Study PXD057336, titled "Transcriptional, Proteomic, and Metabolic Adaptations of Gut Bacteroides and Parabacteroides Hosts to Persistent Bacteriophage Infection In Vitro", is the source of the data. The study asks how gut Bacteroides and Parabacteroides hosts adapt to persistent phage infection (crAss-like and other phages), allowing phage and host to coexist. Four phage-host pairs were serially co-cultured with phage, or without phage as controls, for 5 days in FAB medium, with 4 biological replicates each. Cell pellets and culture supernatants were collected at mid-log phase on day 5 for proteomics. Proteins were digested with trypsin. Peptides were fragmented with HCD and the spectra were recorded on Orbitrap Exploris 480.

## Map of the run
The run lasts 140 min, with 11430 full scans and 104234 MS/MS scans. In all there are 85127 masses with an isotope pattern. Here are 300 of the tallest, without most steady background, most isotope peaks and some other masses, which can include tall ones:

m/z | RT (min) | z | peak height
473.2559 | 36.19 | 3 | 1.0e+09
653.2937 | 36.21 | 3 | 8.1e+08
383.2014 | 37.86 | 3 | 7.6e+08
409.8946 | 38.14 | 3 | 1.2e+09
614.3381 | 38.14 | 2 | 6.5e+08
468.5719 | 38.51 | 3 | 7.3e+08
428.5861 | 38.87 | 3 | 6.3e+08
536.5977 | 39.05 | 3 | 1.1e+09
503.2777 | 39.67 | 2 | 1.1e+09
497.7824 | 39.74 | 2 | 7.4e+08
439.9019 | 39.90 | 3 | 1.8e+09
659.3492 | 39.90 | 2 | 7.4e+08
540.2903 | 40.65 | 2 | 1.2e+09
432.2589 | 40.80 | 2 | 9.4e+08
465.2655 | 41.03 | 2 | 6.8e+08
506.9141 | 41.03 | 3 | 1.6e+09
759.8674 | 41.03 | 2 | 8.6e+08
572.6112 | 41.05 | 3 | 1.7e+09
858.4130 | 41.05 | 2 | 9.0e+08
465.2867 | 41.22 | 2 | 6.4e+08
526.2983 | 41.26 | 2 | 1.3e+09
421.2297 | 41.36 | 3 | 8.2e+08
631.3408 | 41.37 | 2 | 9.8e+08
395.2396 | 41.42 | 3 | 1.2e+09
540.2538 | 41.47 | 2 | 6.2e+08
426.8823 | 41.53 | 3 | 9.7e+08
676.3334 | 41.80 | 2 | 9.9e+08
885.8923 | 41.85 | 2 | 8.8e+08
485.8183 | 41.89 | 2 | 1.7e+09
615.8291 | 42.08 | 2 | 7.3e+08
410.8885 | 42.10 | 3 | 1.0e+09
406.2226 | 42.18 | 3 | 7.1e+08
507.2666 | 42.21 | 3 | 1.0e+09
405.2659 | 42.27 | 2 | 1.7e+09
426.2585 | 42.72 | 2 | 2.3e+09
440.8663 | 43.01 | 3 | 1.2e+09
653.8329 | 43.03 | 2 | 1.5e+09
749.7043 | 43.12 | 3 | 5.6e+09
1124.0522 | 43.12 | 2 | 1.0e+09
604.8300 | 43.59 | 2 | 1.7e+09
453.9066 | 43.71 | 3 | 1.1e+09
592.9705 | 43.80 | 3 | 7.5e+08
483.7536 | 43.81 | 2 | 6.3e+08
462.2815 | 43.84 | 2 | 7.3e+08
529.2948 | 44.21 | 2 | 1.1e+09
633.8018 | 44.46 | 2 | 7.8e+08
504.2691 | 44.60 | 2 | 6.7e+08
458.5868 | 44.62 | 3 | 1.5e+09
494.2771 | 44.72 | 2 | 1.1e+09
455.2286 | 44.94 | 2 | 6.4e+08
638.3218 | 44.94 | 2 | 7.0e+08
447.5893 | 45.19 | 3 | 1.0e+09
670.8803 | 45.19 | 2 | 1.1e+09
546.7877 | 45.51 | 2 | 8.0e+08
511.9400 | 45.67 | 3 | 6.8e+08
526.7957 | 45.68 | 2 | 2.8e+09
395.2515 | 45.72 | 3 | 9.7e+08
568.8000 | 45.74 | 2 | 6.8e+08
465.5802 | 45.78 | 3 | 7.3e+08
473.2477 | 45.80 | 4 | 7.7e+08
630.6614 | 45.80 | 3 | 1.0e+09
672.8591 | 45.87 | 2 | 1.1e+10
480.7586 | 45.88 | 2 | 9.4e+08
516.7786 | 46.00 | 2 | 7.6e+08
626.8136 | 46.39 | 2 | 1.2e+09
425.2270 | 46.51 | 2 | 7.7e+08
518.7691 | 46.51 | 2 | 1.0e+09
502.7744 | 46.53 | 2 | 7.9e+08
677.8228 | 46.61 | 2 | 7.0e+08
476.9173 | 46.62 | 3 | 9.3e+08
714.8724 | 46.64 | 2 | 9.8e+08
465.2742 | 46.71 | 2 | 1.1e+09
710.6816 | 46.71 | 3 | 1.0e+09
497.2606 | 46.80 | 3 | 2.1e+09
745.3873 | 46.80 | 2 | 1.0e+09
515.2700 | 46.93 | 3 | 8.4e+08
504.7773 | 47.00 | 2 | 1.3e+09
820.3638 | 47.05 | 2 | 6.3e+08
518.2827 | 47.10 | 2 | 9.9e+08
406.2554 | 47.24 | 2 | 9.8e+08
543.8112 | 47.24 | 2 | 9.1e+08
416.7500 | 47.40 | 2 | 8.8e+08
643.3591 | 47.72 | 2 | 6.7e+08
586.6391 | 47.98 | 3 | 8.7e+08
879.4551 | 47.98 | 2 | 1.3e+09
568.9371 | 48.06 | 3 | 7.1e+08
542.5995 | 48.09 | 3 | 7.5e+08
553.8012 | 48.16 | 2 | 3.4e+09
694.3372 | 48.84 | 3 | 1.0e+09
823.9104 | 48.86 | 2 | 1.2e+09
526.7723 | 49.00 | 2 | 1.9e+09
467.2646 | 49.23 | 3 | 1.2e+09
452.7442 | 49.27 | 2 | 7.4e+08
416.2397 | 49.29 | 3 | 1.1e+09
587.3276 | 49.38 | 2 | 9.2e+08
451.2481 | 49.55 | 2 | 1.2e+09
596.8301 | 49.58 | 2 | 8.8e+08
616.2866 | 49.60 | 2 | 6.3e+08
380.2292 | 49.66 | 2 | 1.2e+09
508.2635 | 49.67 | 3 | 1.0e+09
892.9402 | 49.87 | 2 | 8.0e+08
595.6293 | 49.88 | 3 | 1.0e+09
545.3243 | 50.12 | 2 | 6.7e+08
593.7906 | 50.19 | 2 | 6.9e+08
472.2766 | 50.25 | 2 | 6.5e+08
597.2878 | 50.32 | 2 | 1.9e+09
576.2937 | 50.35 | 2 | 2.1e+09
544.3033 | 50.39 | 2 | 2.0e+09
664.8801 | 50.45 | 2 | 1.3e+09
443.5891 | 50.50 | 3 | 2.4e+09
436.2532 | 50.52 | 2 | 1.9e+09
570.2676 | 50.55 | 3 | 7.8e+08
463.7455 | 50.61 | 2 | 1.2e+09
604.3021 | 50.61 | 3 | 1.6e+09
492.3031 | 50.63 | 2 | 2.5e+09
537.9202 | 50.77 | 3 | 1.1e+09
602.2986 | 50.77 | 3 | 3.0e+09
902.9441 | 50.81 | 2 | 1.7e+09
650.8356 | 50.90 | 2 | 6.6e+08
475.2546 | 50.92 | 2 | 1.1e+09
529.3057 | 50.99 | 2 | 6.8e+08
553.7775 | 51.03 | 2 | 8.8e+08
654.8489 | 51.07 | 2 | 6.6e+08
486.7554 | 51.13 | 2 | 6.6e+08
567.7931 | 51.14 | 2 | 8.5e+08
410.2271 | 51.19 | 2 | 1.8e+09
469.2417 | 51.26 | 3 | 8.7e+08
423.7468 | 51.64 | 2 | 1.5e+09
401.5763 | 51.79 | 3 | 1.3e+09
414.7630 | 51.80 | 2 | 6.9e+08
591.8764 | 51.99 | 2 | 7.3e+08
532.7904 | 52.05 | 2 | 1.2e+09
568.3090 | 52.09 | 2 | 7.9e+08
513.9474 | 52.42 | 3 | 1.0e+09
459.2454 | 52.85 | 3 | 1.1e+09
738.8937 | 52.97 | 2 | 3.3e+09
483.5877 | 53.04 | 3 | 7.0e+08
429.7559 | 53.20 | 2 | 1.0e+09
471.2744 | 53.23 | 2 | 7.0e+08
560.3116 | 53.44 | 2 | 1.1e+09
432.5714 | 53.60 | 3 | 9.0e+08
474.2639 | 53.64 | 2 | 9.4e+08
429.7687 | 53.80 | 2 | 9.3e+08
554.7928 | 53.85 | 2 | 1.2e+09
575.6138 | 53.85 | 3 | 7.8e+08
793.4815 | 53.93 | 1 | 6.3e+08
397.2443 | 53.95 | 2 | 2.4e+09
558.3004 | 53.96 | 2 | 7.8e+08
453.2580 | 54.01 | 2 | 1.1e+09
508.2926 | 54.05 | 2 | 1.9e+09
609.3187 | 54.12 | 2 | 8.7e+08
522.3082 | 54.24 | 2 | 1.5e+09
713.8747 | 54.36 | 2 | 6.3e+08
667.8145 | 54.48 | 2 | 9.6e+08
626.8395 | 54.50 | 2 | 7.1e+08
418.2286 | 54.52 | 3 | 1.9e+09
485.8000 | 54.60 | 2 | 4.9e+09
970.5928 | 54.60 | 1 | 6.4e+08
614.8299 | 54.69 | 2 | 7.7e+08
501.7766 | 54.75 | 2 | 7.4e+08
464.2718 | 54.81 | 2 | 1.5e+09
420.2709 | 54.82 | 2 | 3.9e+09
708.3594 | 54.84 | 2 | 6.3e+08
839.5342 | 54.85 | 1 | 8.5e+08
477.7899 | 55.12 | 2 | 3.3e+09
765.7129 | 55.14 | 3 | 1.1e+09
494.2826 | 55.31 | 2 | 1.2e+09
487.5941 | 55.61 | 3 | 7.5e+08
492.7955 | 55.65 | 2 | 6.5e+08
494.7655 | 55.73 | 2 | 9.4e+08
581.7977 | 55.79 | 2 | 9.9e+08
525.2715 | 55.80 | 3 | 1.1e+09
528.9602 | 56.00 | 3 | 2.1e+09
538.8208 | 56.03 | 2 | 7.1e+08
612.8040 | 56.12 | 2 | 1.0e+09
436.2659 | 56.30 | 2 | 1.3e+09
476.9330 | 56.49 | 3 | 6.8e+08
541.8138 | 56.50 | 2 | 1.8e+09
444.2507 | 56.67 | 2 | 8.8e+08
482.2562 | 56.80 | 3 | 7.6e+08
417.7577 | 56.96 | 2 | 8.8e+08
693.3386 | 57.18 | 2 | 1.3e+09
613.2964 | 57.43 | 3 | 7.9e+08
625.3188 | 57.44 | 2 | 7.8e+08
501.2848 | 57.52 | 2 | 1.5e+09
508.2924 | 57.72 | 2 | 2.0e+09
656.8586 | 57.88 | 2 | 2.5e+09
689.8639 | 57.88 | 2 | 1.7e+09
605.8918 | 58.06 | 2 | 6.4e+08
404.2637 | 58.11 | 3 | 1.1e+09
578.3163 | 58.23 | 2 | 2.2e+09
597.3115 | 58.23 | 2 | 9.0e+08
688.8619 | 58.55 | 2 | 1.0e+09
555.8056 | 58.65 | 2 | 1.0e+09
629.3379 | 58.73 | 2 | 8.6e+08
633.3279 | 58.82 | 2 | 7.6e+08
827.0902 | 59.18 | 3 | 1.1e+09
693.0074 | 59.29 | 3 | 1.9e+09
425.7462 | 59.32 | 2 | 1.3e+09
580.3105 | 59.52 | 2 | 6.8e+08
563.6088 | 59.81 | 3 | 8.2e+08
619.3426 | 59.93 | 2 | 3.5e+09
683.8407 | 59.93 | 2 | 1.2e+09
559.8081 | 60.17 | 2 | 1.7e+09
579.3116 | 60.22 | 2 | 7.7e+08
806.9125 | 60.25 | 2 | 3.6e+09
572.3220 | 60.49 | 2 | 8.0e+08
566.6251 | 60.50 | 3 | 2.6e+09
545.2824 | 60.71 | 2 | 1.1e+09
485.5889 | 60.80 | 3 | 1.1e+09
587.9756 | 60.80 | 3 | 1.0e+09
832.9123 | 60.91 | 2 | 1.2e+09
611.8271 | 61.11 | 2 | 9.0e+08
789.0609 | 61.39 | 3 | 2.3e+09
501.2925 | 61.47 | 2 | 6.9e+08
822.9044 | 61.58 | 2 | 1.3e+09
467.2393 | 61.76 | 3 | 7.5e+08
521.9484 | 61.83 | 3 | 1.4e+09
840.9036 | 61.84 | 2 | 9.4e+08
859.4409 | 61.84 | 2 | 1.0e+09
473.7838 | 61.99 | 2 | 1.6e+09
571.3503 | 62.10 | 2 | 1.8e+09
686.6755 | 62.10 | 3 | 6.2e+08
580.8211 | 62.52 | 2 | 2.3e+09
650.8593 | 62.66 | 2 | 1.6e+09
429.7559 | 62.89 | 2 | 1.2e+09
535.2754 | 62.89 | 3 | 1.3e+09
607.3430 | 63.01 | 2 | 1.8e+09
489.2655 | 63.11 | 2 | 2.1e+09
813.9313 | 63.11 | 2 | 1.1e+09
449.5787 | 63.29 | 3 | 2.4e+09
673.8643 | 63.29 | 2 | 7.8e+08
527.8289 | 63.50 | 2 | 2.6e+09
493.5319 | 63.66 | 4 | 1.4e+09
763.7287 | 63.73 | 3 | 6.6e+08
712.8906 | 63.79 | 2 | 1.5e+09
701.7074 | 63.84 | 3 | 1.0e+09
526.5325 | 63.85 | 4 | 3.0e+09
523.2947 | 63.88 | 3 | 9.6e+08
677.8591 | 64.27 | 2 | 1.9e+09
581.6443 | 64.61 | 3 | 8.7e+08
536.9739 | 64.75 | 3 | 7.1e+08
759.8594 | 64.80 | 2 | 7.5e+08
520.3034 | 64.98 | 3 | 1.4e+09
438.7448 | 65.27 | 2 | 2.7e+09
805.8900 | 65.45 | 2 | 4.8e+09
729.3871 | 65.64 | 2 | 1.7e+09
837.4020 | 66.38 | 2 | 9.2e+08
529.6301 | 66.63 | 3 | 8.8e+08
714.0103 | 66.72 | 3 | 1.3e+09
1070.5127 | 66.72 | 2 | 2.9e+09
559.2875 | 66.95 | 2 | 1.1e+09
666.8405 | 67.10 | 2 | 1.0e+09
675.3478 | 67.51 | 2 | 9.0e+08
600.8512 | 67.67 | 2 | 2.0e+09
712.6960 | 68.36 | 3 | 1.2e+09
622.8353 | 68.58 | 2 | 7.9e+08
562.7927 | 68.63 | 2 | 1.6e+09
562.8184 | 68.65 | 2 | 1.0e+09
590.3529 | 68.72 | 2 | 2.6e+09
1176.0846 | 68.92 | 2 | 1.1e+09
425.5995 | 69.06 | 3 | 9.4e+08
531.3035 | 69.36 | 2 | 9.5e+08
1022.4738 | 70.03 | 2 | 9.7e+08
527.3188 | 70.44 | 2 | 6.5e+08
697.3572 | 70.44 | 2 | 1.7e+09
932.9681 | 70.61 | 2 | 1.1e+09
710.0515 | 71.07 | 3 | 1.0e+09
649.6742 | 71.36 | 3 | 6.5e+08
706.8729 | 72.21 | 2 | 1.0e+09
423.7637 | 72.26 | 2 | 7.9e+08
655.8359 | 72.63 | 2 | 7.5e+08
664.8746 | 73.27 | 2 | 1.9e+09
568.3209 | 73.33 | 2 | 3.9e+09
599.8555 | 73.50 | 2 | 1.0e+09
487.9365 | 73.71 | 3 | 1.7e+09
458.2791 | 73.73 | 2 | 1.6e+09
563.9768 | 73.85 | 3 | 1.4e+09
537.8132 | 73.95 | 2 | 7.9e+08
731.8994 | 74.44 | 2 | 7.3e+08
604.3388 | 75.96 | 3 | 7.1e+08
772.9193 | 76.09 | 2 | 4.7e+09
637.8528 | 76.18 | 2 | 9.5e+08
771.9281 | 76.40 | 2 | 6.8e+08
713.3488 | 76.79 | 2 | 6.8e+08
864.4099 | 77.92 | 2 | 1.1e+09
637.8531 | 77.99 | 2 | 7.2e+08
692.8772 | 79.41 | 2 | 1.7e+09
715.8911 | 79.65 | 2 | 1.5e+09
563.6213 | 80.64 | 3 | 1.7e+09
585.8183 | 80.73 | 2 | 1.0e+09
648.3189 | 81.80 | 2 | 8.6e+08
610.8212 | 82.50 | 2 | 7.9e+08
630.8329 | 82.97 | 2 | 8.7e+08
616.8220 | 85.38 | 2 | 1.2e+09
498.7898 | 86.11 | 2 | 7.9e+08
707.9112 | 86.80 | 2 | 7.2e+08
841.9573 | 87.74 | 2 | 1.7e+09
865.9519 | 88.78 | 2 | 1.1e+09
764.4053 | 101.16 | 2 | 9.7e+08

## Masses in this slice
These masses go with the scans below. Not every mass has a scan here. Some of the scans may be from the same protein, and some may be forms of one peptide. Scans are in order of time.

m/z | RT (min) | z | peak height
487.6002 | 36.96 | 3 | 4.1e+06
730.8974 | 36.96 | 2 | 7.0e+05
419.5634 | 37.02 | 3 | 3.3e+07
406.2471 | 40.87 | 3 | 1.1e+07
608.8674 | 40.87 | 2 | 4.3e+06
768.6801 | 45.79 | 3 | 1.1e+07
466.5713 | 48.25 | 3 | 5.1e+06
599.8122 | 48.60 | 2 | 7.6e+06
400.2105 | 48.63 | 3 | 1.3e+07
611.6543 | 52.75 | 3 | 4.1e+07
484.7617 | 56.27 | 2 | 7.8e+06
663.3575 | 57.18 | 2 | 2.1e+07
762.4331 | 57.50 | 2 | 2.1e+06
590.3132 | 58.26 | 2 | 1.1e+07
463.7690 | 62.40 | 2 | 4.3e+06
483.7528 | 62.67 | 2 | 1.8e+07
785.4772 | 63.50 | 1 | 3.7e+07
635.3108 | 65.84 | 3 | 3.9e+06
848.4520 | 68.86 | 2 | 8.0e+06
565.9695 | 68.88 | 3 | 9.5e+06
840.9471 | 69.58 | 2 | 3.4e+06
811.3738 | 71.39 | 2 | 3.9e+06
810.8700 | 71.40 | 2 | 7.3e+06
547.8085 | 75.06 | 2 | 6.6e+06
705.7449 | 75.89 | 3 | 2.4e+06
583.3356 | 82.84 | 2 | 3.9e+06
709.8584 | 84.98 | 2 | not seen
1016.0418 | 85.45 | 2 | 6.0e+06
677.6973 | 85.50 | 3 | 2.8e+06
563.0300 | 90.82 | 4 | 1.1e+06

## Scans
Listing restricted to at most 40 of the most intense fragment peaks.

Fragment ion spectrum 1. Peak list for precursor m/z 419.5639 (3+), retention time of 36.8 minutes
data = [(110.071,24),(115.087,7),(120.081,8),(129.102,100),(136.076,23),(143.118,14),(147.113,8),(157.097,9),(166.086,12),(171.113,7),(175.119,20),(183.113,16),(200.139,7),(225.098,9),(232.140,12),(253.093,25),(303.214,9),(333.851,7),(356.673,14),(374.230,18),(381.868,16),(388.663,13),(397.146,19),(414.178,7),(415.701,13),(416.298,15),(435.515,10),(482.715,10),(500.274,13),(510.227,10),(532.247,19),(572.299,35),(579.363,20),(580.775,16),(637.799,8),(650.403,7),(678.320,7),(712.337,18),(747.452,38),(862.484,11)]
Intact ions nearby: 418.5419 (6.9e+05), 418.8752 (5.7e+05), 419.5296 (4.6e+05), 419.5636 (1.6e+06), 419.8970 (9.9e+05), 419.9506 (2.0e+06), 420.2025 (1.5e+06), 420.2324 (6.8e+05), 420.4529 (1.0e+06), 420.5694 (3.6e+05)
Identified fragments:
110.071: immonium H
136.076: immonium Y
143.118: a2
171.113: b2
175.119: y1
200.139: y3-NH3²⁺
225.098: internal SH
253.093: internal HD
303.214: y2
333.851: y8³⁺
374.230: y6²⁺
381.868: y10³⁺
397.146: internal GSHD
416.298: y3
500.274: y8²⁺
510.227: b5
572.299: y10²⁺
579.363: y4
650.403: y5
678.320: b7
747.452: y6
862.484: y7
Sequence: IGSHDPAYLKR, very high
From: RNA-directed DNA polymerase (BILFYP9_00111, A0A6N2VBM0, Bacteroides intestinalis)

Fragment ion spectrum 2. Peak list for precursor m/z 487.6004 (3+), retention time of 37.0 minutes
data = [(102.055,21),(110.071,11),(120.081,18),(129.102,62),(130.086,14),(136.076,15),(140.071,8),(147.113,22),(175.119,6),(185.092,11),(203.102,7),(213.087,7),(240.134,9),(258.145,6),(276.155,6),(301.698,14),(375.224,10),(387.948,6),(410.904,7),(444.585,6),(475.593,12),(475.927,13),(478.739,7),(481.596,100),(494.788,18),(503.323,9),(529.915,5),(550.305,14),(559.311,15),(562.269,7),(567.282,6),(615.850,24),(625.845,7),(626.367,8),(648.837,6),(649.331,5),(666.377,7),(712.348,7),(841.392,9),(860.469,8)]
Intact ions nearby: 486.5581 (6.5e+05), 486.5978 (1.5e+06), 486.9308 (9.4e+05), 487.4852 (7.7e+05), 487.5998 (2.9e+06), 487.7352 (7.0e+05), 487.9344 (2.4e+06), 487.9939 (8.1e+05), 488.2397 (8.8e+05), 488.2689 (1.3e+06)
Identified fragments:
102.055: a1
129.102: y1-H2O
130.086: y1-NH3
147.113: y1
203.102: a2
213.087: b2-H2O
258.145: y2-H2O
276.155: y2
301.698: y5²⁺
375.224: y3
410.904: y10³⁺
444.585: y11³⁺
481.596: p-H2O³⁺
494.788: y8²⁺
503.323: y4
550.305: y9-H2O²⁺
559.311: y9²⁺
615.850: y10²⁺
648.837: b11-H2O²⁺
649.331: b11-NH3²⁺
666.377: y11²⁺
712.348: b6-H2O
841.392: b7-H2O
860.469: y7
Sequence: ETLEKEEVKVEK, very high
From: site-specific DNA-methyltransferase (adenine-specific) (DWX27_01970, A0A415NFI4, Bacteroides intestinalis)

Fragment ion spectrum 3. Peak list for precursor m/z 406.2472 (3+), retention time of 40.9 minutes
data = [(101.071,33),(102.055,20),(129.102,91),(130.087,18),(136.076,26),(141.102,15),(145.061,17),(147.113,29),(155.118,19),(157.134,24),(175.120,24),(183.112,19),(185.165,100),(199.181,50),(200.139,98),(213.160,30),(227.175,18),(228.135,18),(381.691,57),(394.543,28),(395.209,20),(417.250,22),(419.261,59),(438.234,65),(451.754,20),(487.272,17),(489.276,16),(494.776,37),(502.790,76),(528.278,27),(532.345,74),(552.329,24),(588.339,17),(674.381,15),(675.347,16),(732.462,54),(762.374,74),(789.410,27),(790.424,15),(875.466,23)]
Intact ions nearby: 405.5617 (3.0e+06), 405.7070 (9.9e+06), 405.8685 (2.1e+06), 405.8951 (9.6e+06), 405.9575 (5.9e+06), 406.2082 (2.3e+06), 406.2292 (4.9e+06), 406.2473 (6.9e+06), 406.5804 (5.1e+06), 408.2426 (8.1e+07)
Identified fragments:
101.071: immonium Q
129.102: y1-H2O
130.087: y1-NH3
147.113: y1
185.165: a2
213.160: b2
419.261: y4
502.790: y10²⁺
532.345: y5
552.329: y11²⁺
732.462: y7
Sequence: IVSGQSIIGSKK, very high
From: DNA translocase FtsK (DWZ32_06605, A0AB37MFA7, Bacteroides intestinalis)

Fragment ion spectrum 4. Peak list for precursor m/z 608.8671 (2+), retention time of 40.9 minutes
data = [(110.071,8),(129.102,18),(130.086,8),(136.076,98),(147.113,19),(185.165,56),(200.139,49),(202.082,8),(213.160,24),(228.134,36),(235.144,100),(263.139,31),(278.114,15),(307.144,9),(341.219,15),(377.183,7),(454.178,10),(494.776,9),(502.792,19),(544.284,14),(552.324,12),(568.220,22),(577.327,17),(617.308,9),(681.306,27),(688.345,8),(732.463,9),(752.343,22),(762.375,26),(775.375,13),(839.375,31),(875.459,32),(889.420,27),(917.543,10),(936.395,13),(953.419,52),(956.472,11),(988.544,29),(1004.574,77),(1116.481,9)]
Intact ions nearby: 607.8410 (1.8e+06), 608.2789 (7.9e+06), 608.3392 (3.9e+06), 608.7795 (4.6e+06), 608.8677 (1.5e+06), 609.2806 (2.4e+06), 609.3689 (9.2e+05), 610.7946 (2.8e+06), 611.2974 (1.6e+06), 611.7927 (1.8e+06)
The same neutral mass as scan 3, at another charge and at about the same time. The peaks in common include scan 3's b2, y1, y7, y10²⁺ and y11²⁺.
Identified fragments:
129.102: y1-H2O
130.086: y1-NH3
147.113: y1
185.165: a2
213.160: b2
502.792: y10²⁺
552.324: y11²⁺
732.463: y7
917.543: y9
1004.574: y10
Sequence: IVSGQSIIGSKK, high
From: DNA translocase FtsK (DWZ32_06605, A0AB37MFA7, Bacteroides intestinalis)
Further peaks fit a co-eluting peptide: VYNSALNM(ox)C(cam)K, charge 2, m/z 608.28; its peaks: b2 263.139, y2 307.144, b3 377.183, y3 454.178, y4 568.220, y5 681.306, y6 752.343, b7 762.375, y7 839.375, y8 953.419, y9 1116.481

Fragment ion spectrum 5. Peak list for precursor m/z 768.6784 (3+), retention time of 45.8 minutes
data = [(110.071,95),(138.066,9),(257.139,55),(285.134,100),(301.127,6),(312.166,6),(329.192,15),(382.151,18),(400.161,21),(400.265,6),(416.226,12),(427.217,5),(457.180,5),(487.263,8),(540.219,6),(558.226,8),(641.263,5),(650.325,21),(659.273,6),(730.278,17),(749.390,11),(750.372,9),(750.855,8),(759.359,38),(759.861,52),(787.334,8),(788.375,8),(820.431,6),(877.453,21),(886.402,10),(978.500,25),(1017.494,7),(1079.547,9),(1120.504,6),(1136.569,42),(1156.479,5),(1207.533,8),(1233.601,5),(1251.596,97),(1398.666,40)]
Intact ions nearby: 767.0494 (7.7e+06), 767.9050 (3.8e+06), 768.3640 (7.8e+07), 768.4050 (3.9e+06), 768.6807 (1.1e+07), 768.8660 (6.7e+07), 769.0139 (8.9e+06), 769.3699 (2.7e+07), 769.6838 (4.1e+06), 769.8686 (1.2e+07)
Identified fragments:
110.071: immonium H
301.127: b2
730.278: b6
1017.494: y9
1156.479: b10
Sequence: HYDNAEPTIDMAEQNANKDK, low
From: DNA translocase FtsK (DWZ32_06605, A0AB37MFA7, Bacteroides intestinalis), if the peptide is right
Further peaks fit a co-eluting peptide: HFDGTTGAVYASPGR, charge 2, m/z 768.36; its peaks: b2 285.134, y3 329.192, b3 400.161, y4 416.226, b4 457.180, y5 487.263, y6 650.325, y7 749.390, b8 787.334, y8 820.431, y9 877.453, b9 886.402, y10 978.500, y11 1079.547, b11 1120.504, y12 1136.569, b12 1207.533, y13 1251.596, y14 1398.666

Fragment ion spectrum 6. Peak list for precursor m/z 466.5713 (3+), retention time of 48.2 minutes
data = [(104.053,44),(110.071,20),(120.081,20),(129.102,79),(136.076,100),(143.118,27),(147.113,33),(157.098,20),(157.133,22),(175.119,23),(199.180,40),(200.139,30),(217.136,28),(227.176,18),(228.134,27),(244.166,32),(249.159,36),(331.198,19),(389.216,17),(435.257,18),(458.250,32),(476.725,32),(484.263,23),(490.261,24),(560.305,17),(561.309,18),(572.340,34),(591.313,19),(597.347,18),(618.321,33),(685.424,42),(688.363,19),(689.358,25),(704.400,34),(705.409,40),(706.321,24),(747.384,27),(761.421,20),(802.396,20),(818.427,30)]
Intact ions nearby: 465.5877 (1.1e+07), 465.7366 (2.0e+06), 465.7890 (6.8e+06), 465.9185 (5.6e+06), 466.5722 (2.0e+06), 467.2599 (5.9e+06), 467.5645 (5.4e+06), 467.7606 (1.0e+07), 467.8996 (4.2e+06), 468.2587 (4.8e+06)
Identified fragments:
104.053: immonium M
110.071: immonium H
129.102: y1-H2O
147.113: y1
389.216: y4
490.261: y5
618.321: y7
689.358: y8
Sequence: MPHMLVAGATGQGK, high
From: DNA translocase FtsK (DWZ32_06605, A0AB37MFA7, Bacteroides intestinalis)

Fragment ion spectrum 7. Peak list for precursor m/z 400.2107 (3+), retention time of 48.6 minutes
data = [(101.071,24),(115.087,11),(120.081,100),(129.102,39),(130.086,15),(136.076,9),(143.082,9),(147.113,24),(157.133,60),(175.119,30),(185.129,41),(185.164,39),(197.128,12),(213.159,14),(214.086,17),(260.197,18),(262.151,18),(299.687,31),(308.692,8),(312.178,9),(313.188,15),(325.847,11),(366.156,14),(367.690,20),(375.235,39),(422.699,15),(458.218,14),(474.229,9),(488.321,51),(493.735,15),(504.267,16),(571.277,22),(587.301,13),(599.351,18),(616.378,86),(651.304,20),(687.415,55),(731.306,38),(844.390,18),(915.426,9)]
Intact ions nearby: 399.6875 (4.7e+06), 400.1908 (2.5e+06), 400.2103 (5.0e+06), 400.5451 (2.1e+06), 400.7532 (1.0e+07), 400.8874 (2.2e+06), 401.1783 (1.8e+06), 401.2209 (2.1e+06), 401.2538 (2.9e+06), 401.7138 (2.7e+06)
Identified fragments:
175.119: y1
185.164: a2
213.159: b2
312.178: y2
366.156: y5²⁺
422.699: y6²⁺
458.218: y7²⁺
493.735: y8²⁺
571.277: y4
731.306: y5
844.390: y6
915.426: y7
Sequence: VLAALC(cam)C(cam)VHR, very high
From: RNA-directed DNA polymerase (BILFYP9_00111, A0A6N2VBM0, Bacteroides intestinalis)
Further peaks fit a co-eluting peptide: LAQILSR, charge 2, m/z 400.75; its peaks: b2 185.129, y2 262.151, b3 313.188, y3 375.235, y4 488.321, y5 616.378, y6 687.415

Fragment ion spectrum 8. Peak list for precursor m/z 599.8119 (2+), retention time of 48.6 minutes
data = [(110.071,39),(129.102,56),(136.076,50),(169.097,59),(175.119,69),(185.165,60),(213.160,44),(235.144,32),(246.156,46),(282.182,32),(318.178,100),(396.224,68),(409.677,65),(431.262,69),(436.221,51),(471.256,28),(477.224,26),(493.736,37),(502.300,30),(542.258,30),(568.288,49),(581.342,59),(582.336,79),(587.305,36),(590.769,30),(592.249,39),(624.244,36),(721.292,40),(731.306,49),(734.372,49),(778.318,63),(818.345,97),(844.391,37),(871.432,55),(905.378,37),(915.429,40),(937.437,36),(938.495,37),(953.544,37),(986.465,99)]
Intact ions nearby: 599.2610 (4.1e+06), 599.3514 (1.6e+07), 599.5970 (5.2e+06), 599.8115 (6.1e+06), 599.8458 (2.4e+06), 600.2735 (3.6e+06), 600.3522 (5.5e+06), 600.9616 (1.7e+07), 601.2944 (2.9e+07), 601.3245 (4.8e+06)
Same neutral mass as scan 7, in a different charge state and at about the same time. The peaks in common include that scan's b2, y1, y5, y6, y7 and y8²⁺.
Identified fragments:
110.071: immonium H
175.119: y1
185.165: a2
213.160: b2
493.736: y8²⁺
731.306: y5
844.391: y6
915.429: y7
986.465: y8
Sequence: VLAALC(cam)C(cam)VHR, very high
From: RNA-directed DNA polymerase (BILFYP9_00111, A0A6N2VBM0, Bacteroides intestinalis)

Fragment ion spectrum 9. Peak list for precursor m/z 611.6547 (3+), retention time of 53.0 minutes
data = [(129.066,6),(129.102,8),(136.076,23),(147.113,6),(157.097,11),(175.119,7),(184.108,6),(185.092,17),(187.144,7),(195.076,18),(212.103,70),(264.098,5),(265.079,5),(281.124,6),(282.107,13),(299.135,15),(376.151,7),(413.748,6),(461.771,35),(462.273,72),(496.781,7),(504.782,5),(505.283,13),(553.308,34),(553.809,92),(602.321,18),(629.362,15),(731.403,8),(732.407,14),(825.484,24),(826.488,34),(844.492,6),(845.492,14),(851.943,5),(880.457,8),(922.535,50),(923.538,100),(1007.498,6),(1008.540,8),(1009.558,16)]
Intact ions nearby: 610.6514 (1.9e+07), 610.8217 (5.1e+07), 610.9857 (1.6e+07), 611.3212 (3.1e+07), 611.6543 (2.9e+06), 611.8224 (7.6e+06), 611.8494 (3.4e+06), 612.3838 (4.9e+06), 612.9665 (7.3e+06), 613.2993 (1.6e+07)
Identified fragments: nothing assigned
Sequence: unidentified

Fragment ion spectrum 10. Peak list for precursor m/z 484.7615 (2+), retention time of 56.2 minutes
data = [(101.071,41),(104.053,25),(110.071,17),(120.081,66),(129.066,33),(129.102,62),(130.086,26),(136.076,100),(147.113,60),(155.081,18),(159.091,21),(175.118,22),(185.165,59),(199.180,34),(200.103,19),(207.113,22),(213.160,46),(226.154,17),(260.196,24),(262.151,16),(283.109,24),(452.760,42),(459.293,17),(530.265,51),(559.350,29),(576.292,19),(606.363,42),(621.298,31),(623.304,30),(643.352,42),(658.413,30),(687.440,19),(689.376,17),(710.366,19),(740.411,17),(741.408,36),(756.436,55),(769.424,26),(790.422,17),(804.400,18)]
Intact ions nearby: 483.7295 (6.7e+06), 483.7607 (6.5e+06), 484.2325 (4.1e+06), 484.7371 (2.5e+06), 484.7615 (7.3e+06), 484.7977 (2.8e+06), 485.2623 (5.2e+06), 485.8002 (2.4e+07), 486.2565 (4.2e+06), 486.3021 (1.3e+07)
Identified fragments:
101.071: a2
120.081: immonium F
129.066: b2
129.102: y1-H2O
130.086: y1-NH3
136.076: immonium Y
147.113: y1
200.103: b3
260.196: y2
459.293: y4
606.363: y5
769.424: y6
804.400: b8-H2O
Sequence: GAAYFAQLK, high
From: IS21 family transposase (EAJ06_23925, A0A4V1YSR6, Bacteroides intestinalis)

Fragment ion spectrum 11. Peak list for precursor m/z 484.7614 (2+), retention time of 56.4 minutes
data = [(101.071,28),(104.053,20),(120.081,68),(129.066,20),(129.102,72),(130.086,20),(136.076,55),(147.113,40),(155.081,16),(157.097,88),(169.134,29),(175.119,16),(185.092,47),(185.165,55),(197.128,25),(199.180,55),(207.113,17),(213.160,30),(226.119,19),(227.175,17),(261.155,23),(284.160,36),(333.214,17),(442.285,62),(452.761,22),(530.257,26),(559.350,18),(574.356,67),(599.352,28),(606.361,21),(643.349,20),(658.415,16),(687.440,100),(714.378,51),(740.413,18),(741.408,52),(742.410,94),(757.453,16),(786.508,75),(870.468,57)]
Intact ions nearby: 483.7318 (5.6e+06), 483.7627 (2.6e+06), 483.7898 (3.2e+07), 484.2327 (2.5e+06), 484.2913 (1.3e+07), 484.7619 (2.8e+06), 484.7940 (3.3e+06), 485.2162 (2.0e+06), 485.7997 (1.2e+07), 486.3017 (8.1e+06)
The same precursor as scan 10 and at about the same time. Recurring here: that scan's b2, y1 and y5.
Identified fragments:
101.071: a2
120.081: immonium F
129.066: b2
129.102: y1-H2O
130.086: y1-NH3
136.076: immonium Y
147.113: y1
606.361: y5
Sequence: GAAYFAQLK, low
From: IS21 family transposase (EAJ06_23925, A0A4V1YSR6, Bacteroides intestinalis), if the peptide is right

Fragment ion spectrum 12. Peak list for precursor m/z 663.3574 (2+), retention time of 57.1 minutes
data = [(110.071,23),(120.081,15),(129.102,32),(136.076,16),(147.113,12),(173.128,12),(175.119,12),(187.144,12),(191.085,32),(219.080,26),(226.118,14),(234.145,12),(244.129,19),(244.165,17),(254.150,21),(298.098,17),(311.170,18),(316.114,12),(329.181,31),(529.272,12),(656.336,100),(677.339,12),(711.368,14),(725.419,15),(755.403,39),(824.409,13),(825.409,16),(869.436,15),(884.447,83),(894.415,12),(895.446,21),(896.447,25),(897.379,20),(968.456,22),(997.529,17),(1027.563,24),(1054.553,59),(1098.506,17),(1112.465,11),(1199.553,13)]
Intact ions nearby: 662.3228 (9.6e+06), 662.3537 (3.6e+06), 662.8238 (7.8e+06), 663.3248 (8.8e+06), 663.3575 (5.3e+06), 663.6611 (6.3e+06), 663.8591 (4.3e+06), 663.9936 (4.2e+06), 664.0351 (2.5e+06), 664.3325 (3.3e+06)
Identified fragments:
129.102: y1-H2O
147.113: y1
244.165: y2
254.150: b3-H2O
311.170: b4-H2O
329.181: b4
656.336: y6
755.403: y7
884.447: y8
997.529: y9
1054.553: y10
Sequence: GTIGIEVPNSNPK, very high
From: DNA translocase FtsK (DWZ32_06605, A0AB37MFA7, Bacteroides intestinalis)
Further peaks fit a co-eluting peptide: M(ox)ATIDKLTNDGTYSNLSK, charge 3, m/z 663.32; its peaks: b2 219.080, y2 234.145, y6 711.368, y8 869.436, y10 1098.506, y11 1199.553

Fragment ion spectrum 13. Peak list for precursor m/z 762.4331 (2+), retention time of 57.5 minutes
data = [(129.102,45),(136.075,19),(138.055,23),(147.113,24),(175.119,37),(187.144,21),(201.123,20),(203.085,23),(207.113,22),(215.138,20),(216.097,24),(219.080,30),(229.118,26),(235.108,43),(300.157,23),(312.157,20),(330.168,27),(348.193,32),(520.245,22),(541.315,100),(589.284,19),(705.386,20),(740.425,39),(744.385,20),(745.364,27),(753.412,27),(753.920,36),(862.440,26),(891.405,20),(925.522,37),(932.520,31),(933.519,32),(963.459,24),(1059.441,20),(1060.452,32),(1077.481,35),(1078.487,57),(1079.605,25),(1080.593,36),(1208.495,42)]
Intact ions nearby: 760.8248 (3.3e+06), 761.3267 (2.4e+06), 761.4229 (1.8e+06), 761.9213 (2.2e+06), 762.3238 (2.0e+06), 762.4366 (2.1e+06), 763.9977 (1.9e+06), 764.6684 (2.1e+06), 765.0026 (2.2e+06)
Identified fragments:
175.119: y1
187.144: a2
215.138: b2
541.315: y10²⁺
753.920: p-NH3²⁺
925.522: y9
Sequence: TILDRPGANQLIGR, high
From: DNA translocase FtsK (DWZ32_06605, A0AB37MFA7, Bacteroides intestinalis)

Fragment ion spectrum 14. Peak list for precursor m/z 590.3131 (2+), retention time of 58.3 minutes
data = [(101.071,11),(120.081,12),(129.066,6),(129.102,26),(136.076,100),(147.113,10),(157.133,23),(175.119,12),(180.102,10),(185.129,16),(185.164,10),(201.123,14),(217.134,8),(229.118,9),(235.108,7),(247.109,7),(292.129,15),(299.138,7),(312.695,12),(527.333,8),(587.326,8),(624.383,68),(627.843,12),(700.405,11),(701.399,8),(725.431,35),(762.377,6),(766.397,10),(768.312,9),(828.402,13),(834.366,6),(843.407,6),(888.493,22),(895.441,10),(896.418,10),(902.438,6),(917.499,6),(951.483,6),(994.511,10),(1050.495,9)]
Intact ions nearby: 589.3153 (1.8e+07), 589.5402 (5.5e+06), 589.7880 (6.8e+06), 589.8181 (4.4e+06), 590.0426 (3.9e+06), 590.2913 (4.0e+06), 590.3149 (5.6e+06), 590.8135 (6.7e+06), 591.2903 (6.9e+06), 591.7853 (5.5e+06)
Identified fragments:
101.071: a2
129.066: b2
136.076: immonium Y
157.133: internal AI-CO
175.119: y1
185.129: internal AI
235.108: internal AY
292.129: b3
312.695: y6²⁺
527.333: y5
624.383: y6
725.431: y7
888.493: y8
Sequence: GAYYTPPAIAR, very high
From: site-specific DNA-methyltransferase (adenine-specific) (DWX27_01970, A0A415NFI4, Bacteroides intestinalis)

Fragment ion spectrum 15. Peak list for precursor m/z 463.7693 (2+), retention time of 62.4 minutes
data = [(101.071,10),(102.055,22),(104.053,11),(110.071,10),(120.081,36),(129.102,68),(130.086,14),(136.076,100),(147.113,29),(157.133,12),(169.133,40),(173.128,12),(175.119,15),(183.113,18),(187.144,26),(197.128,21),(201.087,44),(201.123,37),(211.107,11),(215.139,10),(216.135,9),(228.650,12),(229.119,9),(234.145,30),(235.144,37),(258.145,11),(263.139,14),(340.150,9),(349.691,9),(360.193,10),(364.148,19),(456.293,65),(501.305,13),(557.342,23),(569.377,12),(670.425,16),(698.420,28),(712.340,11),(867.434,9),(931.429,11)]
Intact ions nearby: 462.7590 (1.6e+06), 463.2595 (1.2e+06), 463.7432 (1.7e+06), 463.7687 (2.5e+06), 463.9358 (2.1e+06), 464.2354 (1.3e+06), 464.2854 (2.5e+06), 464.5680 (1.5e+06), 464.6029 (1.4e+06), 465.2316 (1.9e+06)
Identified fragments:
102.055: a1
175.119: y1
201.123: a2
211.107: b2-H2O
228.650: y4²⁺
229.119: b2
340.150: b3-H2O
456.293: y4
569.377: y5
698.420: y6
Sequence: EVELPIAR, very high
From: DNA translocase FtsK (DWZ32_06605, A0AB37MFA7, Bacteroides intestinalis)

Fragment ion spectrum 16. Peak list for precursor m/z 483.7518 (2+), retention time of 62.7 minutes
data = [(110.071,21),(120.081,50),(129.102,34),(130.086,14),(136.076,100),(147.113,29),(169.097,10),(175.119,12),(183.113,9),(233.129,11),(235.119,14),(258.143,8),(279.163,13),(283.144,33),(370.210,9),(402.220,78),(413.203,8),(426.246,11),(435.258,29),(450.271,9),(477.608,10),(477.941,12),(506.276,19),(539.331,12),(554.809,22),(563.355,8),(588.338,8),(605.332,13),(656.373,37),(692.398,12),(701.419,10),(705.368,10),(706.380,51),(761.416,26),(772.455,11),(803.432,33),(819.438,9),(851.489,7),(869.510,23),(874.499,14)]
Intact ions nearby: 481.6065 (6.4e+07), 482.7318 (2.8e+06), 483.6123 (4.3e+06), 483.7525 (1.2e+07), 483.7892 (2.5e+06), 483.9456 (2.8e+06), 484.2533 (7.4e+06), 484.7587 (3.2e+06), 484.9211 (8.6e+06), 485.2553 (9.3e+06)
Identified fragments:
129.102: y1-H2O
130.086: y1-NH3
136.076: immonium Y
147.113: y1
233.129: a2
402.220: y7²⁺
413.203: internal PTVD
605.332: y5
706.380: y6
803.432: y7
Sequence: YPTVDLMK, very high
From: DNA translocase FtsK (DWZ32_06605, A0AB37MFA7, Bacteroides intestinalis)

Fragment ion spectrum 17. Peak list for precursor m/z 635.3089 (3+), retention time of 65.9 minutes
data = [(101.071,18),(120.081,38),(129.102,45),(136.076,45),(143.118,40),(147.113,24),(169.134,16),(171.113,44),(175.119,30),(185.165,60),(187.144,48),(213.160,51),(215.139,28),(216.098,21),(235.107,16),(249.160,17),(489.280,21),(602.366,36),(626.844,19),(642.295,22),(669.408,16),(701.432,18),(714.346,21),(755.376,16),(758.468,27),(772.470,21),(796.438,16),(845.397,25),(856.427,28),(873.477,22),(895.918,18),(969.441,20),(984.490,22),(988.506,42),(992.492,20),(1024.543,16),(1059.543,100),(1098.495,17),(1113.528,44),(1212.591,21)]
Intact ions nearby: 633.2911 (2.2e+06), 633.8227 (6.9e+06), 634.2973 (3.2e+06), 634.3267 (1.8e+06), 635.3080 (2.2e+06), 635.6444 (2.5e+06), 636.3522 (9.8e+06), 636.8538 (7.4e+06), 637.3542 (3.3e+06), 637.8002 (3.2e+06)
Identified fragments:
101.071: immonium Q
120.081: immonium F
175.119: y1
187.144: a2
215.139: b2
642.295: y5
714.346: y12²⁺
755.376: y6
845.397: y14²⁺
856.427: y7
895.918: y15²⁺
984.490: y8
1113.528: y9
1212.591: y10
Sequence: ITDFSQVEQTLNSHER, very high
From: Glutamate synthase subunit beta (DWX27_05825, A0A3E4L0L9, Bacteroides intestinalis)

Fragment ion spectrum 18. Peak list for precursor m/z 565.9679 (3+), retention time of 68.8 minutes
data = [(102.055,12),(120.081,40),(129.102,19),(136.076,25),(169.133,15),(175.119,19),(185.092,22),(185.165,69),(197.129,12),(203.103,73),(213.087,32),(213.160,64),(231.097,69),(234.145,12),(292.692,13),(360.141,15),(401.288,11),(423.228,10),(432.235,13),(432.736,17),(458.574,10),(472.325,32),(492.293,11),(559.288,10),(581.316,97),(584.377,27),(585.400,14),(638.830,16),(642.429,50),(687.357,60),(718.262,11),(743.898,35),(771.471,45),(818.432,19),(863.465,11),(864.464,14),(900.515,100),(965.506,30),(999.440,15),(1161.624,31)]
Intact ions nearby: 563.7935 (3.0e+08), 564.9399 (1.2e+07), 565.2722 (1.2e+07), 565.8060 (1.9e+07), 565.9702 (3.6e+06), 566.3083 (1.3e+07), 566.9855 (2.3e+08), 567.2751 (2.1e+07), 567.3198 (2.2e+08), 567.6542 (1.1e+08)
Identified fragments:
102.055: immonium E
120.081: immonium F
129.102: y1-H2O
136.076: immonium Y
292.692: y6²⁺
584.377: y6
999.440: b8
Sequence: KFQESTYDLPVALGK, low
From: DNA translocase FtsK (DWZ32_06605, A0AB37MFA7, Bacteroides intestinalis), if the peptide is right
Further peaks fit a co-eluting peptide: TEEEGLALIR, charge 2, m/z 565.81; its peaks: y1 175.119, b2 231.097, b3 360.141, y3 401.288, y4 472.325, y6 642.429, y7 771.471, y8 900.515

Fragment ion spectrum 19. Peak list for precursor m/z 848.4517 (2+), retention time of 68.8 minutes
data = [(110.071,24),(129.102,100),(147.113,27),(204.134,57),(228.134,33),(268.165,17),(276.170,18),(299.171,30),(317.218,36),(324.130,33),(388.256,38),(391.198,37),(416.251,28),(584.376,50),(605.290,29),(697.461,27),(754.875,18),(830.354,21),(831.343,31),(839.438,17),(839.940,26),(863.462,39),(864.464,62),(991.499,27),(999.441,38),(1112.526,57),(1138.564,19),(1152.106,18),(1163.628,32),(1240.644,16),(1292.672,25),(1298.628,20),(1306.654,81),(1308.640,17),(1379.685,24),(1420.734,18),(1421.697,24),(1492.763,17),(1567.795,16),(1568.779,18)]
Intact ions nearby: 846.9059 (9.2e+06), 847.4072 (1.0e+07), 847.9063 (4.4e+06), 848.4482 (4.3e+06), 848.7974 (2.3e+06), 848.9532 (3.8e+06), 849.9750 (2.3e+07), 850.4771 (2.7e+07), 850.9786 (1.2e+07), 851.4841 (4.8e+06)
Identified fragments:
129.102: y1-H2O
147.113: y1
204.134: y2
268.165: internal PVA
276.170: b2
317.218: y3
388.256: y4
584.376: y6
605.290: b10²⁺
697.461: y7
839.438: p-H2O²⁺
839.940: p-NH3²⁺
999.441: b8
1112.526: b9
1163.628: y11
1292.672: y12
1308.640: b11
1379.685: b12
1420.734: y13
1492.763: b13
1567.795: y14
Sequence: KFQESTYDLPVALGK, very high
From: DNA translocase FtsK (DWZ32_06605, A0AB37MFA7, Bacteroides intestinalis)
Further peaks fit a co-eluting peptide: KFDPAFGGEQQGIFR, charge 2, m/z 848.93; its peaks: b3 391.198, y9 991.499, y10 1138.564, y12 1306.654

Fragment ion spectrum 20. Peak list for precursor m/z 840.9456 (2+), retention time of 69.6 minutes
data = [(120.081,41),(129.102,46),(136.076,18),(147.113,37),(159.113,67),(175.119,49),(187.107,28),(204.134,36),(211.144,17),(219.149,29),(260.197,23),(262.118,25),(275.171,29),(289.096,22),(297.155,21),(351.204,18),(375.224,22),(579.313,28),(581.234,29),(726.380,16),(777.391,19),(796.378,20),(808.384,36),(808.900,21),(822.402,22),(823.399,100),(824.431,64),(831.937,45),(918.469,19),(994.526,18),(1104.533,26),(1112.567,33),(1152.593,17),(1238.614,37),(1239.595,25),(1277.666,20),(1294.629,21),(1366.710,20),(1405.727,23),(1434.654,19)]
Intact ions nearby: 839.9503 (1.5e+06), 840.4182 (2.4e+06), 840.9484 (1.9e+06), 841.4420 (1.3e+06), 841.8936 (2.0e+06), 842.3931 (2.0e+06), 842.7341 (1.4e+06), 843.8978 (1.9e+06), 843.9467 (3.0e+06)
Identified fragments:
120.081: immonium F
129.102: y1-H2O
147.113: y1
187.107: y2-NH3
204.134: y2
297.155: b3-H2O
351.204: y3
831.937: p-H2O²⁺
1112.567: b10-H2O
1238.614: y11
1366.710: y12
Sequence: NSIKDTEQTLSLFGK, high
From: DNA translocase FtsK (DWZ32_06605, A0AB37MFA7, Bacteroides intestinalis)

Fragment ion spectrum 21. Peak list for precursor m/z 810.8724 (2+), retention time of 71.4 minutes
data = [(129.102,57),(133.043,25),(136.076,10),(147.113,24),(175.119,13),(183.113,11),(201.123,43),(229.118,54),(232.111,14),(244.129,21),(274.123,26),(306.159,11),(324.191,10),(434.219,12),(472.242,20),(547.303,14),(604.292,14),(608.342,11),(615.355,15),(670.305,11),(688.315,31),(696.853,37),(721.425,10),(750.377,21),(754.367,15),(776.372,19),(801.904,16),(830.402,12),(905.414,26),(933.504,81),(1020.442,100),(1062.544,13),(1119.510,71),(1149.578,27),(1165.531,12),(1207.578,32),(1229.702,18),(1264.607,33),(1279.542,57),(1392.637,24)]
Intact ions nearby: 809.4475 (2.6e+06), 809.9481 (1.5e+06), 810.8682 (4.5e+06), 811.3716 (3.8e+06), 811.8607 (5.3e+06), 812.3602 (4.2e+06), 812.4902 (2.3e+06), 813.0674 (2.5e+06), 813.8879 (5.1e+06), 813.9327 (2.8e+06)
Identified fragments:
133.043: immonium C(cam)
175.119: y1
201.123: a2
229.118: b2
274.123: internal LC(cam)
306.159: y2
324.191: b3-H2O
434.219: y3
547.303: y4
776.372: y6
905.414: y7
1020.442: y8
1119.510: y9
1279.542: y10
1392.637: y11
Sequence: EVLC(cam)VDENDLQMR, very high
From: DNA translocase FtsK (DWZ32_06605, A0AB37MFA7, Bacteroides intestinalis)

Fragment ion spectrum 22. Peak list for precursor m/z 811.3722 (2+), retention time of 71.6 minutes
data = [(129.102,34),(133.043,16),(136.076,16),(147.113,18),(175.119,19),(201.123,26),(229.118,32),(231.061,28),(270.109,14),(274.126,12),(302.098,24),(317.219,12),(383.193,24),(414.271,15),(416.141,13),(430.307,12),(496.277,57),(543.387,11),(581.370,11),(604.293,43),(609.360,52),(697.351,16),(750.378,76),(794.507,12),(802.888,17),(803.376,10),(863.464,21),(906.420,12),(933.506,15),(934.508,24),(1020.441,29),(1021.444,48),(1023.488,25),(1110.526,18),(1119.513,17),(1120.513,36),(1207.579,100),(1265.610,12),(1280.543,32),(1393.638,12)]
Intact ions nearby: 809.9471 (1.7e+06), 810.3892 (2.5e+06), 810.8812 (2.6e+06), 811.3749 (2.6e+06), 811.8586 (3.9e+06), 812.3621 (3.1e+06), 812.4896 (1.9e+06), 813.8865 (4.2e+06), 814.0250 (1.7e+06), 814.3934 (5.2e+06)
Identified fragments:
133.043: immonium C(cam)
175.119: y1
201.123: a2
229.118: b2
1020.441: y8
1021.444: y8 M+1
1119.513: y9
1120.513: y9 M+1
Sequence: EVLC(cam)VDENDLQMR as its M+1 isotope, moderate
From: DNA translocase FtsK (DWZ32_06605, A0AB37MFA7, Bacteroides intestinalis), if the peptide is right

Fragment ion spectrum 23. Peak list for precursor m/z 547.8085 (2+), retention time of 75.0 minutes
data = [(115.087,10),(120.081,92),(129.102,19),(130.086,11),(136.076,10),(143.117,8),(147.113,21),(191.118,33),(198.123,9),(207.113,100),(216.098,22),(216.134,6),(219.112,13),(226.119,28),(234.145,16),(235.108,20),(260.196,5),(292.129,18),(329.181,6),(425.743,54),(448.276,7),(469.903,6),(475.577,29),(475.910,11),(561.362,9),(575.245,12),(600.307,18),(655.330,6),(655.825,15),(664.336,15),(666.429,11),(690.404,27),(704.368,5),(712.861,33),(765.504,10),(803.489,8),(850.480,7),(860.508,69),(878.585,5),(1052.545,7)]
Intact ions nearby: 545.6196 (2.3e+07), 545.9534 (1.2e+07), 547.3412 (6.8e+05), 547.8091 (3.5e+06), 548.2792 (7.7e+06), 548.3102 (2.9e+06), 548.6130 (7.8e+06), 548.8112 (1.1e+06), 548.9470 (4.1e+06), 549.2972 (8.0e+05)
Identified fragments:
120.081: immonium F
129.102: y1-H2O
130.086: y1-NH3
147.113: y1
207.113: a2
235.108: b2
260.196: y2
292.129: b3
448.276: y4
561.362: y5
690.404: y6
803.489: y7
860.508: y8
Sequence: SFGIEISTIK, very high
From: DNA translocase FtsK (DWZ32_06605, A0AB37MFA7, Bacteroides intestinalis)

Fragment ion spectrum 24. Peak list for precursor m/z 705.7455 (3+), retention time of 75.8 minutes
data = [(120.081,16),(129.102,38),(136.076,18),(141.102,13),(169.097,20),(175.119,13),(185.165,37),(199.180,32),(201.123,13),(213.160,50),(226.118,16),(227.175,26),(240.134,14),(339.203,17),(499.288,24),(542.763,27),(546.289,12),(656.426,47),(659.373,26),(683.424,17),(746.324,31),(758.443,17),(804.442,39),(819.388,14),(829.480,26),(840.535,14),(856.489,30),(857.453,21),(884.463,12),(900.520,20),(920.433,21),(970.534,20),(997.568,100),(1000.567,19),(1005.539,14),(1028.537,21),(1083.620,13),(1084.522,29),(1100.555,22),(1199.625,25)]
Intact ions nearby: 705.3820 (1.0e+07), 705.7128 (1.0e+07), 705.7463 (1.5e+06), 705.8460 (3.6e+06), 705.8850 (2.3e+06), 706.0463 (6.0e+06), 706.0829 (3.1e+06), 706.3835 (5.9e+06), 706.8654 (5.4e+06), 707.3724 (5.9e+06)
Identified fragments:
129.102: y1-H2O
199.180: a2
227.175: b2
804.442: y16²⁺
884.463: y8
900.520: y18-H2O²⁺
Sequence: IIAPIPGKGTIGIEVPNSNPK, low
From: DNA translocase FtsK (DWZ32_06605, A0AB37MFA7, Bacteroides intestinalis), if the peptide is right
Further peaks fit a co-eluting peptide: LDRNTTGVLLLTNDGDLASK, charge 3, m/z 706.05; its peaks: y8 819.388, b8 857.453, y9 920.433, b9 970.534, b10 1083.620

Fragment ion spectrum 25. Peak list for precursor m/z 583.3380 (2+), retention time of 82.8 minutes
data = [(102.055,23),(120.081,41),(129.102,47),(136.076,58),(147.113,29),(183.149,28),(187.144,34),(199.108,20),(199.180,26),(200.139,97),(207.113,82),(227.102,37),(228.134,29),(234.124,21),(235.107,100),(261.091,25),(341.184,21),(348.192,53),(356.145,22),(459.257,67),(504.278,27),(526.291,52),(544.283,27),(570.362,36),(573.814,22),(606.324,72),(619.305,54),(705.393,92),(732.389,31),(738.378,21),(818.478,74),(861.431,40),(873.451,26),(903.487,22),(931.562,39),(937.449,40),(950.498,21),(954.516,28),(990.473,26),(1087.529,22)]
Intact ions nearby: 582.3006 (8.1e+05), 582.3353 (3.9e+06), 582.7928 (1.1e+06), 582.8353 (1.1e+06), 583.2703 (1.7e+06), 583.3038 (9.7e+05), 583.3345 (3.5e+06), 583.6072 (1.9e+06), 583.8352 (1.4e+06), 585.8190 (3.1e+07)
Identified fragments:
120.081: immonium F
129.102: y1-H2O
136.076: immonium Y
147.113: y1
200.139: y2-H2O
207.113: a2
235.107: b2
348.192: b3
459.257: y5
606.324: y6
705.393: y7
818.478: y8
931.562: y9
Sequence: AYLLVFPSGAK, high
From: site-specific DNA-methyltransferase (adenine-specific) (DWX27_01970, A0A415NFI4, Bacteroides intestinalis)
Further peaks fit a co-eluting peptide: MEVDSVPEELDEISR, charge 3, m/z 583.27; its peaks: b2 261.091, y4 504.278, y5 619.305, y6 732.389, y7 861.431, y8 990.473, y9 1087.529

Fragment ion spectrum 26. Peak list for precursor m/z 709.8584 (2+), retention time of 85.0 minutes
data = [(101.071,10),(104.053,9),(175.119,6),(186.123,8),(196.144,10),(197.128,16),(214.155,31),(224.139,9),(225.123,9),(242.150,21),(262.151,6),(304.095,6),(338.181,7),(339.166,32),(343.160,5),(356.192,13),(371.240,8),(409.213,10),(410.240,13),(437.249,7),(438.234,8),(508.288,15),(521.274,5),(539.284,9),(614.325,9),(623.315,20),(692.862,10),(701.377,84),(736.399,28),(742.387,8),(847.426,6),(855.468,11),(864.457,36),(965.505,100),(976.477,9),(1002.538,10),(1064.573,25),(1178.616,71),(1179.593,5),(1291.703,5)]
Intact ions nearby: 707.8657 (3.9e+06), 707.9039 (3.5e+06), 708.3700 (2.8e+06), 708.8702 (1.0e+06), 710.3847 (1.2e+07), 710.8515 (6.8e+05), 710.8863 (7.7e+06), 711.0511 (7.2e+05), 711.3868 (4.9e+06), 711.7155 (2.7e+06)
Identified fragments:
101.071: immonium Q
104.053: immonium M
175.119: y1
304.095: b3
371.240: y3
614.325: y6
742.387: y7
855.468: y8
1002.538: y9
Sequence: GDMLFLQGADPVR, high
From: DNA translocase FtsK (DWZ32_06605, A0AB37MFA7, Bacteroides intestinalis)
Further peaks fit a co-eluting peptide: QLNVTQLDVFSR, charge 2, m/z 710.38; its peaks: b2 242.150, y2 262.151, b3 356.192, y4 508.288, y5 623.315, y6 736.399, y7 864.457, y8 965.505, y9 1064.573, y10 1178.616, y11 1291.703

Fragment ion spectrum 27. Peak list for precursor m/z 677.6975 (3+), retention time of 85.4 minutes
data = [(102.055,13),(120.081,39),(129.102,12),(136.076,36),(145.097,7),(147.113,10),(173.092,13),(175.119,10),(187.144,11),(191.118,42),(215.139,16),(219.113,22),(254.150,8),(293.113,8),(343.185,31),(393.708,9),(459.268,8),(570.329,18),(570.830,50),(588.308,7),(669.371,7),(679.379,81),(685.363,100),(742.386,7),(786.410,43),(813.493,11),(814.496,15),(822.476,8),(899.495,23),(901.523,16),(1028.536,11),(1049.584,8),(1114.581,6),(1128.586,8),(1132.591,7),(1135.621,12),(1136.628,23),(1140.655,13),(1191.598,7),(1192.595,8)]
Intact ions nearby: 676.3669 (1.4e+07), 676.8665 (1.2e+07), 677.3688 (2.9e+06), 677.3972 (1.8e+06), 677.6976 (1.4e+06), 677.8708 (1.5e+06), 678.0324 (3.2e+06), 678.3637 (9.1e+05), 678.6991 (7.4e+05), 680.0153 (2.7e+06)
Identified fragments:
102.055: immonium E
136.076: immonium Y
145.097: a2
173.092: b2
175.119: y1
187.144: internal TL-CO
215.139: internal TL
254.150: b3-H2O
293.113: internal YE
343.185: y6²⁺
393.708: y7²⁺
459.268: y4
588.308: y5
685.363: y6
786.410: y7
822.476: b9-H2O
899.495: y8
1028.536: y9
1114.581: b11-H2O
1132.591: b11
1191.598: y10
1192.595: y10 M+1
Sequence: ATVGPTVTLYEITPEQGVR, very high
From: DNA translocase FtsK (DWZ32_06605, A0AB37MFA7, Bacteroides intestinalis)

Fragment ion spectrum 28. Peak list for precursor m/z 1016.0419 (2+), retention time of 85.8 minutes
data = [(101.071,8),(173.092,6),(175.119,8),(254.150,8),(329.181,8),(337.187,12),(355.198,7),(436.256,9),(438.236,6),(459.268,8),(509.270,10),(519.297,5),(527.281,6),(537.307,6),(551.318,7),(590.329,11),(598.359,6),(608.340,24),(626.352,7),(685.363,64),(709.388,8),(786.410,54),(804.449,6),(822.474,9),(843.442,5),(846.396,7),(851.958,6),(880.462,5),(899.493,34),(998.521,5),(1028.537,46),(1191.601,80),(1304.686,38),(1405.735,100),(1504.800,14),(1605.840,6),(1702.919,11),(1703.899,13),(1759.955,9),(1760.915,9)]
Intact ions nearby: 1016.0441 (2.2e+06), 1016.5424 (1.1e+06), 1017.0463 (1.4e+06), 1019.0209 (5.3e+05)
Same neutral mass as scan 27, at another charge and at about the same time. The peaks in common include scan 27's b2, y1, y4, y6, y7, y8, y9 and y10.
Identified fragments:
101.071: immonium Q
173.092: b2
175.119: y1
254.150: b3-H2O
329.181: b4
355.198: internal TVGP
459.268: y4
509.270: b6-H2O
527.281: b6
598.359: a7
608.340: b7-H2O
626.352: b7
685.363: y6
709.388: b8-H2O
786.410: y7
822.474: b9-H2O
843.442: y15-NH3²⁺
851.958: y15²⁺
880.462: y16²⁺
899.493: y8
1028.537: y9
1191.601: y10
1304.686: y11
1405.735: y12
1504.800: y13
1605.840: y14
Sequence: ATVGPTVTLYEITPEQGVR, very high
From: DNA translocase FtsK (DWZ32_06605, A0AB37MFA7, Bacteroides intestinalis)

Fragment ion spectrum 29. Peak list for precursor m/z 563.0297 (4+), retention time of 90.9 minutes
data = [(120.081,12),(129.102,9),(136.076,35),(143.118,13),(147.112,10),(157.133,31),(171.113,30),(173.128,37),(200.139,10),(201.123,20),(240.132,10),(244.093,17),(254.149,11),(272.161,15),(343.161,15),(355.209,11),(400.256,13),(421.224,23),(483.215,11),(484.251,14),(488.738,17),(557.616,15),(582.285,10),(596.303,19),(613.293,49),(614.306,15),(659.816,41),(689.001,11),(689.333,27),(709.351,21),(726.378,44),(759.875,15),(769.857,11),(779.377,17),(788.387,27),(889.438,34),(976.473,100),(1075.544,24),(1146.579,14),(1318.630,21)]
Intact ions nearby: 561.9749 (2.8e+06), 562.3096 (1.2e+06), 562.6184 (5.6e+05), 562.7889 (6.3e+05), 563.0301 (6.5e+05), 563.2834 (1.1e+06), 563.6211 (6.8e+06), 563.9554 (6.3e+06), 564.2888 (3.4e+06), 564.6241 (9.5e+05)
Identified fragments: nothing assigned
Sequence: none found
Part of the spectrum fits: IGTVGDAVSYIEEHAK, charge 3, m/z 563.62; its peaks: y1 147.112, b2 171.113, b3 272.161, y3 355.209, y4 484.251, y5 613.293, y6 726.378, y7 889.438, y8 976.473, y9 1075.544, y10 1146.579, y12 1318.630

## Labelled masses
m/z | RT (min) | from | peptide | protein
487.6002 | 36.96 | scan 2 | ETLEKEEVKVEK | site-specific DNA-methyltransferase (adenine-specific) (A0A415NFI4)
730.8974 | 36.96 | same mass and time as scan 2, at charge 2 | ETLEKEEVKVEK | site-specific DNA-methyltransferase (adenine-specific) (A0A415NFI4)
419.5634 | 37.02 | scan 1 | IGSHDPAYLKR | RNA-directed DNA polymerase (A0A6N2VBM0)
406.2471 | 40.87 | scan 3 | IVSGQSIIGSKK | DNA translocase FtsK (A0AB37MFA7)
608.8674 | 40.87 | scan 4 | IVSGQSIIGSKK | DNA translocase FtsK (A0AB37MFA7)
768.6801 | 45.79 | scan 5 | HYDNAEPTIDMAEQNANKDK (uncertain) | DNA translocase FtsK (A0AB37MFA7), if the peptide is right
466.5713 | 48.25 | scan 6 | MPHMLVAGATGQGK | DNA translocase FtsK (A0AB37MFA7)
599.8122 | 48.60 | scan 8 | VLAALC(cam)C(cam)VHR | RNA-directed DNA polymerase (A0A6N2VBM0)
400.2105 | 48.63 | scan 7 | VLAALC(cam)C(cam)VHR | RNA-directed DNA polymerase (A0A6N2VBM0)
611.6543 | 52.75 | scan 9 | not assigned | -
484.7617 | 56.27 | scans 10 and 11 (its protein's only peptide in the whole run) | GAAYFAQLK | IS21 family transposase (A0A4V1YSR6) (rests on one peptide)
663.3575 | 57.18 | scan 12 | GTIGIEVPNSNPK | DNA translocase FtsK (A0AB37MFA7)
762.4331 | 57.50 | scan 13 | TILDRPGANQLIGR | DNA translocase FtsK (A0AB37MFA7)
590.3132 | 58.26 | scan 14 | GAYYTPPAIAR | site-specific DNA-methyltransferase (adenine-specific) (A0A415NFI4)
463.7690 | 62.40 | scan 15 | EVELPIAR | DNA translocase FtsK (A0AB37MFA7)
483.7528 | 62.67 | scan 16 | YPTVDLMK | DNA translocase FtsK (A0AB37MFA7)
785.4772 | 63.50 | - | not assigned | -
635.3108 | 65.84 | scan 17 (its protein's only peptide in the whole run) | ITDFSQVEQTLNSHER | Glutamate synthase subunit beta (A0A3E4L0L9) (rests on one peptide)
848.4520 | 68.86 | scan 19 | KFQESTYDLPVALGK | DNA translocase FtsK (A0AB37MFA7)
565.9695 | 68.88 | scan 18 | KFQESTYDLPVALGK (uncertain) | DNA translocase FtsK (A0AB37MFA7), if the peptide is right
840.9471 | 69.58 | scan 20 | NSIKDTEQTLSLFGK | DNA translocase FtsK (A0AB37MFA7)
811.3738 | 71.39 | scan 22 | EVLC(cam)VDENDLQMR as its M+1 isotope (uncertain) | DNA translocase FtsK (A0AB37MFA7), if the peptide is right
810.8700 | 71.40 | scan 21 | EVLC(cam)VDENDLQMR | DNA translocase FtsK (A0AB37MFA7)
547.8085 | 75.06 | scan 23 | SFGIEISTIK | DNA translocase FtsK (A0AB37MFA7)
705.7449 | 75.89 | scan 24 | IIAPIPGKGTIGIEVPNSNPK (uncertain) | DNA translocase FtsK (A0AB37MFA7), if the peptide is right
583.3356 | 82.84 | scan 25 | AYLLVFPSGAK | site-specific DNA-methyltransferase (adenine-specific) (A0A415NFI4)
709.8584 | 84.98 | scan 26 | GDMLFLQGADPVR | DNA translocase FtsK (A0AB37MFA7)
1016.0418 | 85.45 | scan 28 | ATVGPTVTLYEITPEQGVR | DNA translocase FtsK (A0AB37MFA7)
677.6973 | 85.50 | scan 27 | ATVGPTVTLYEITPEQGVR | DNA translocase FtsK (A0AB37MFA7)
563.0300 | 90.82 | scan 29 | not assigned | -

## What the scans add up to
- Scans 1, 7 and 8: 2 peptides of RNA-directed DNA polymerase (BILFYP9_00111, A0A6N2VBM0, Bacteroides intestinalis). These scans cover residues 197-206 and 331-341 of its 373 residues.
- Scans 2, 14 and 25: 3 peptides of site-specific DNA-methyltransferase (adenine-specific) (DWX27_01970, A0A415NFI4, Bacteroides intestinalis). These scans cover residues 14-24, 340-350 and 532-543 of its 703 residues.
- Scans 3, 4, 6, 12, 13, 15, 16, 19, 20, 21, 23, 26, 27 and 28: 12 peptides of DNA translocase FtsK (DWZ32_06605, A0AB37MFA7, Bacteroides intestinalis). These scans cover residues 5-19, 345-352, 379-407, 437-475, 489-502, 629-636, 684-710 and 816-828 of its 833 residues. Scans 5, 18, 22 and 24 may belong here too.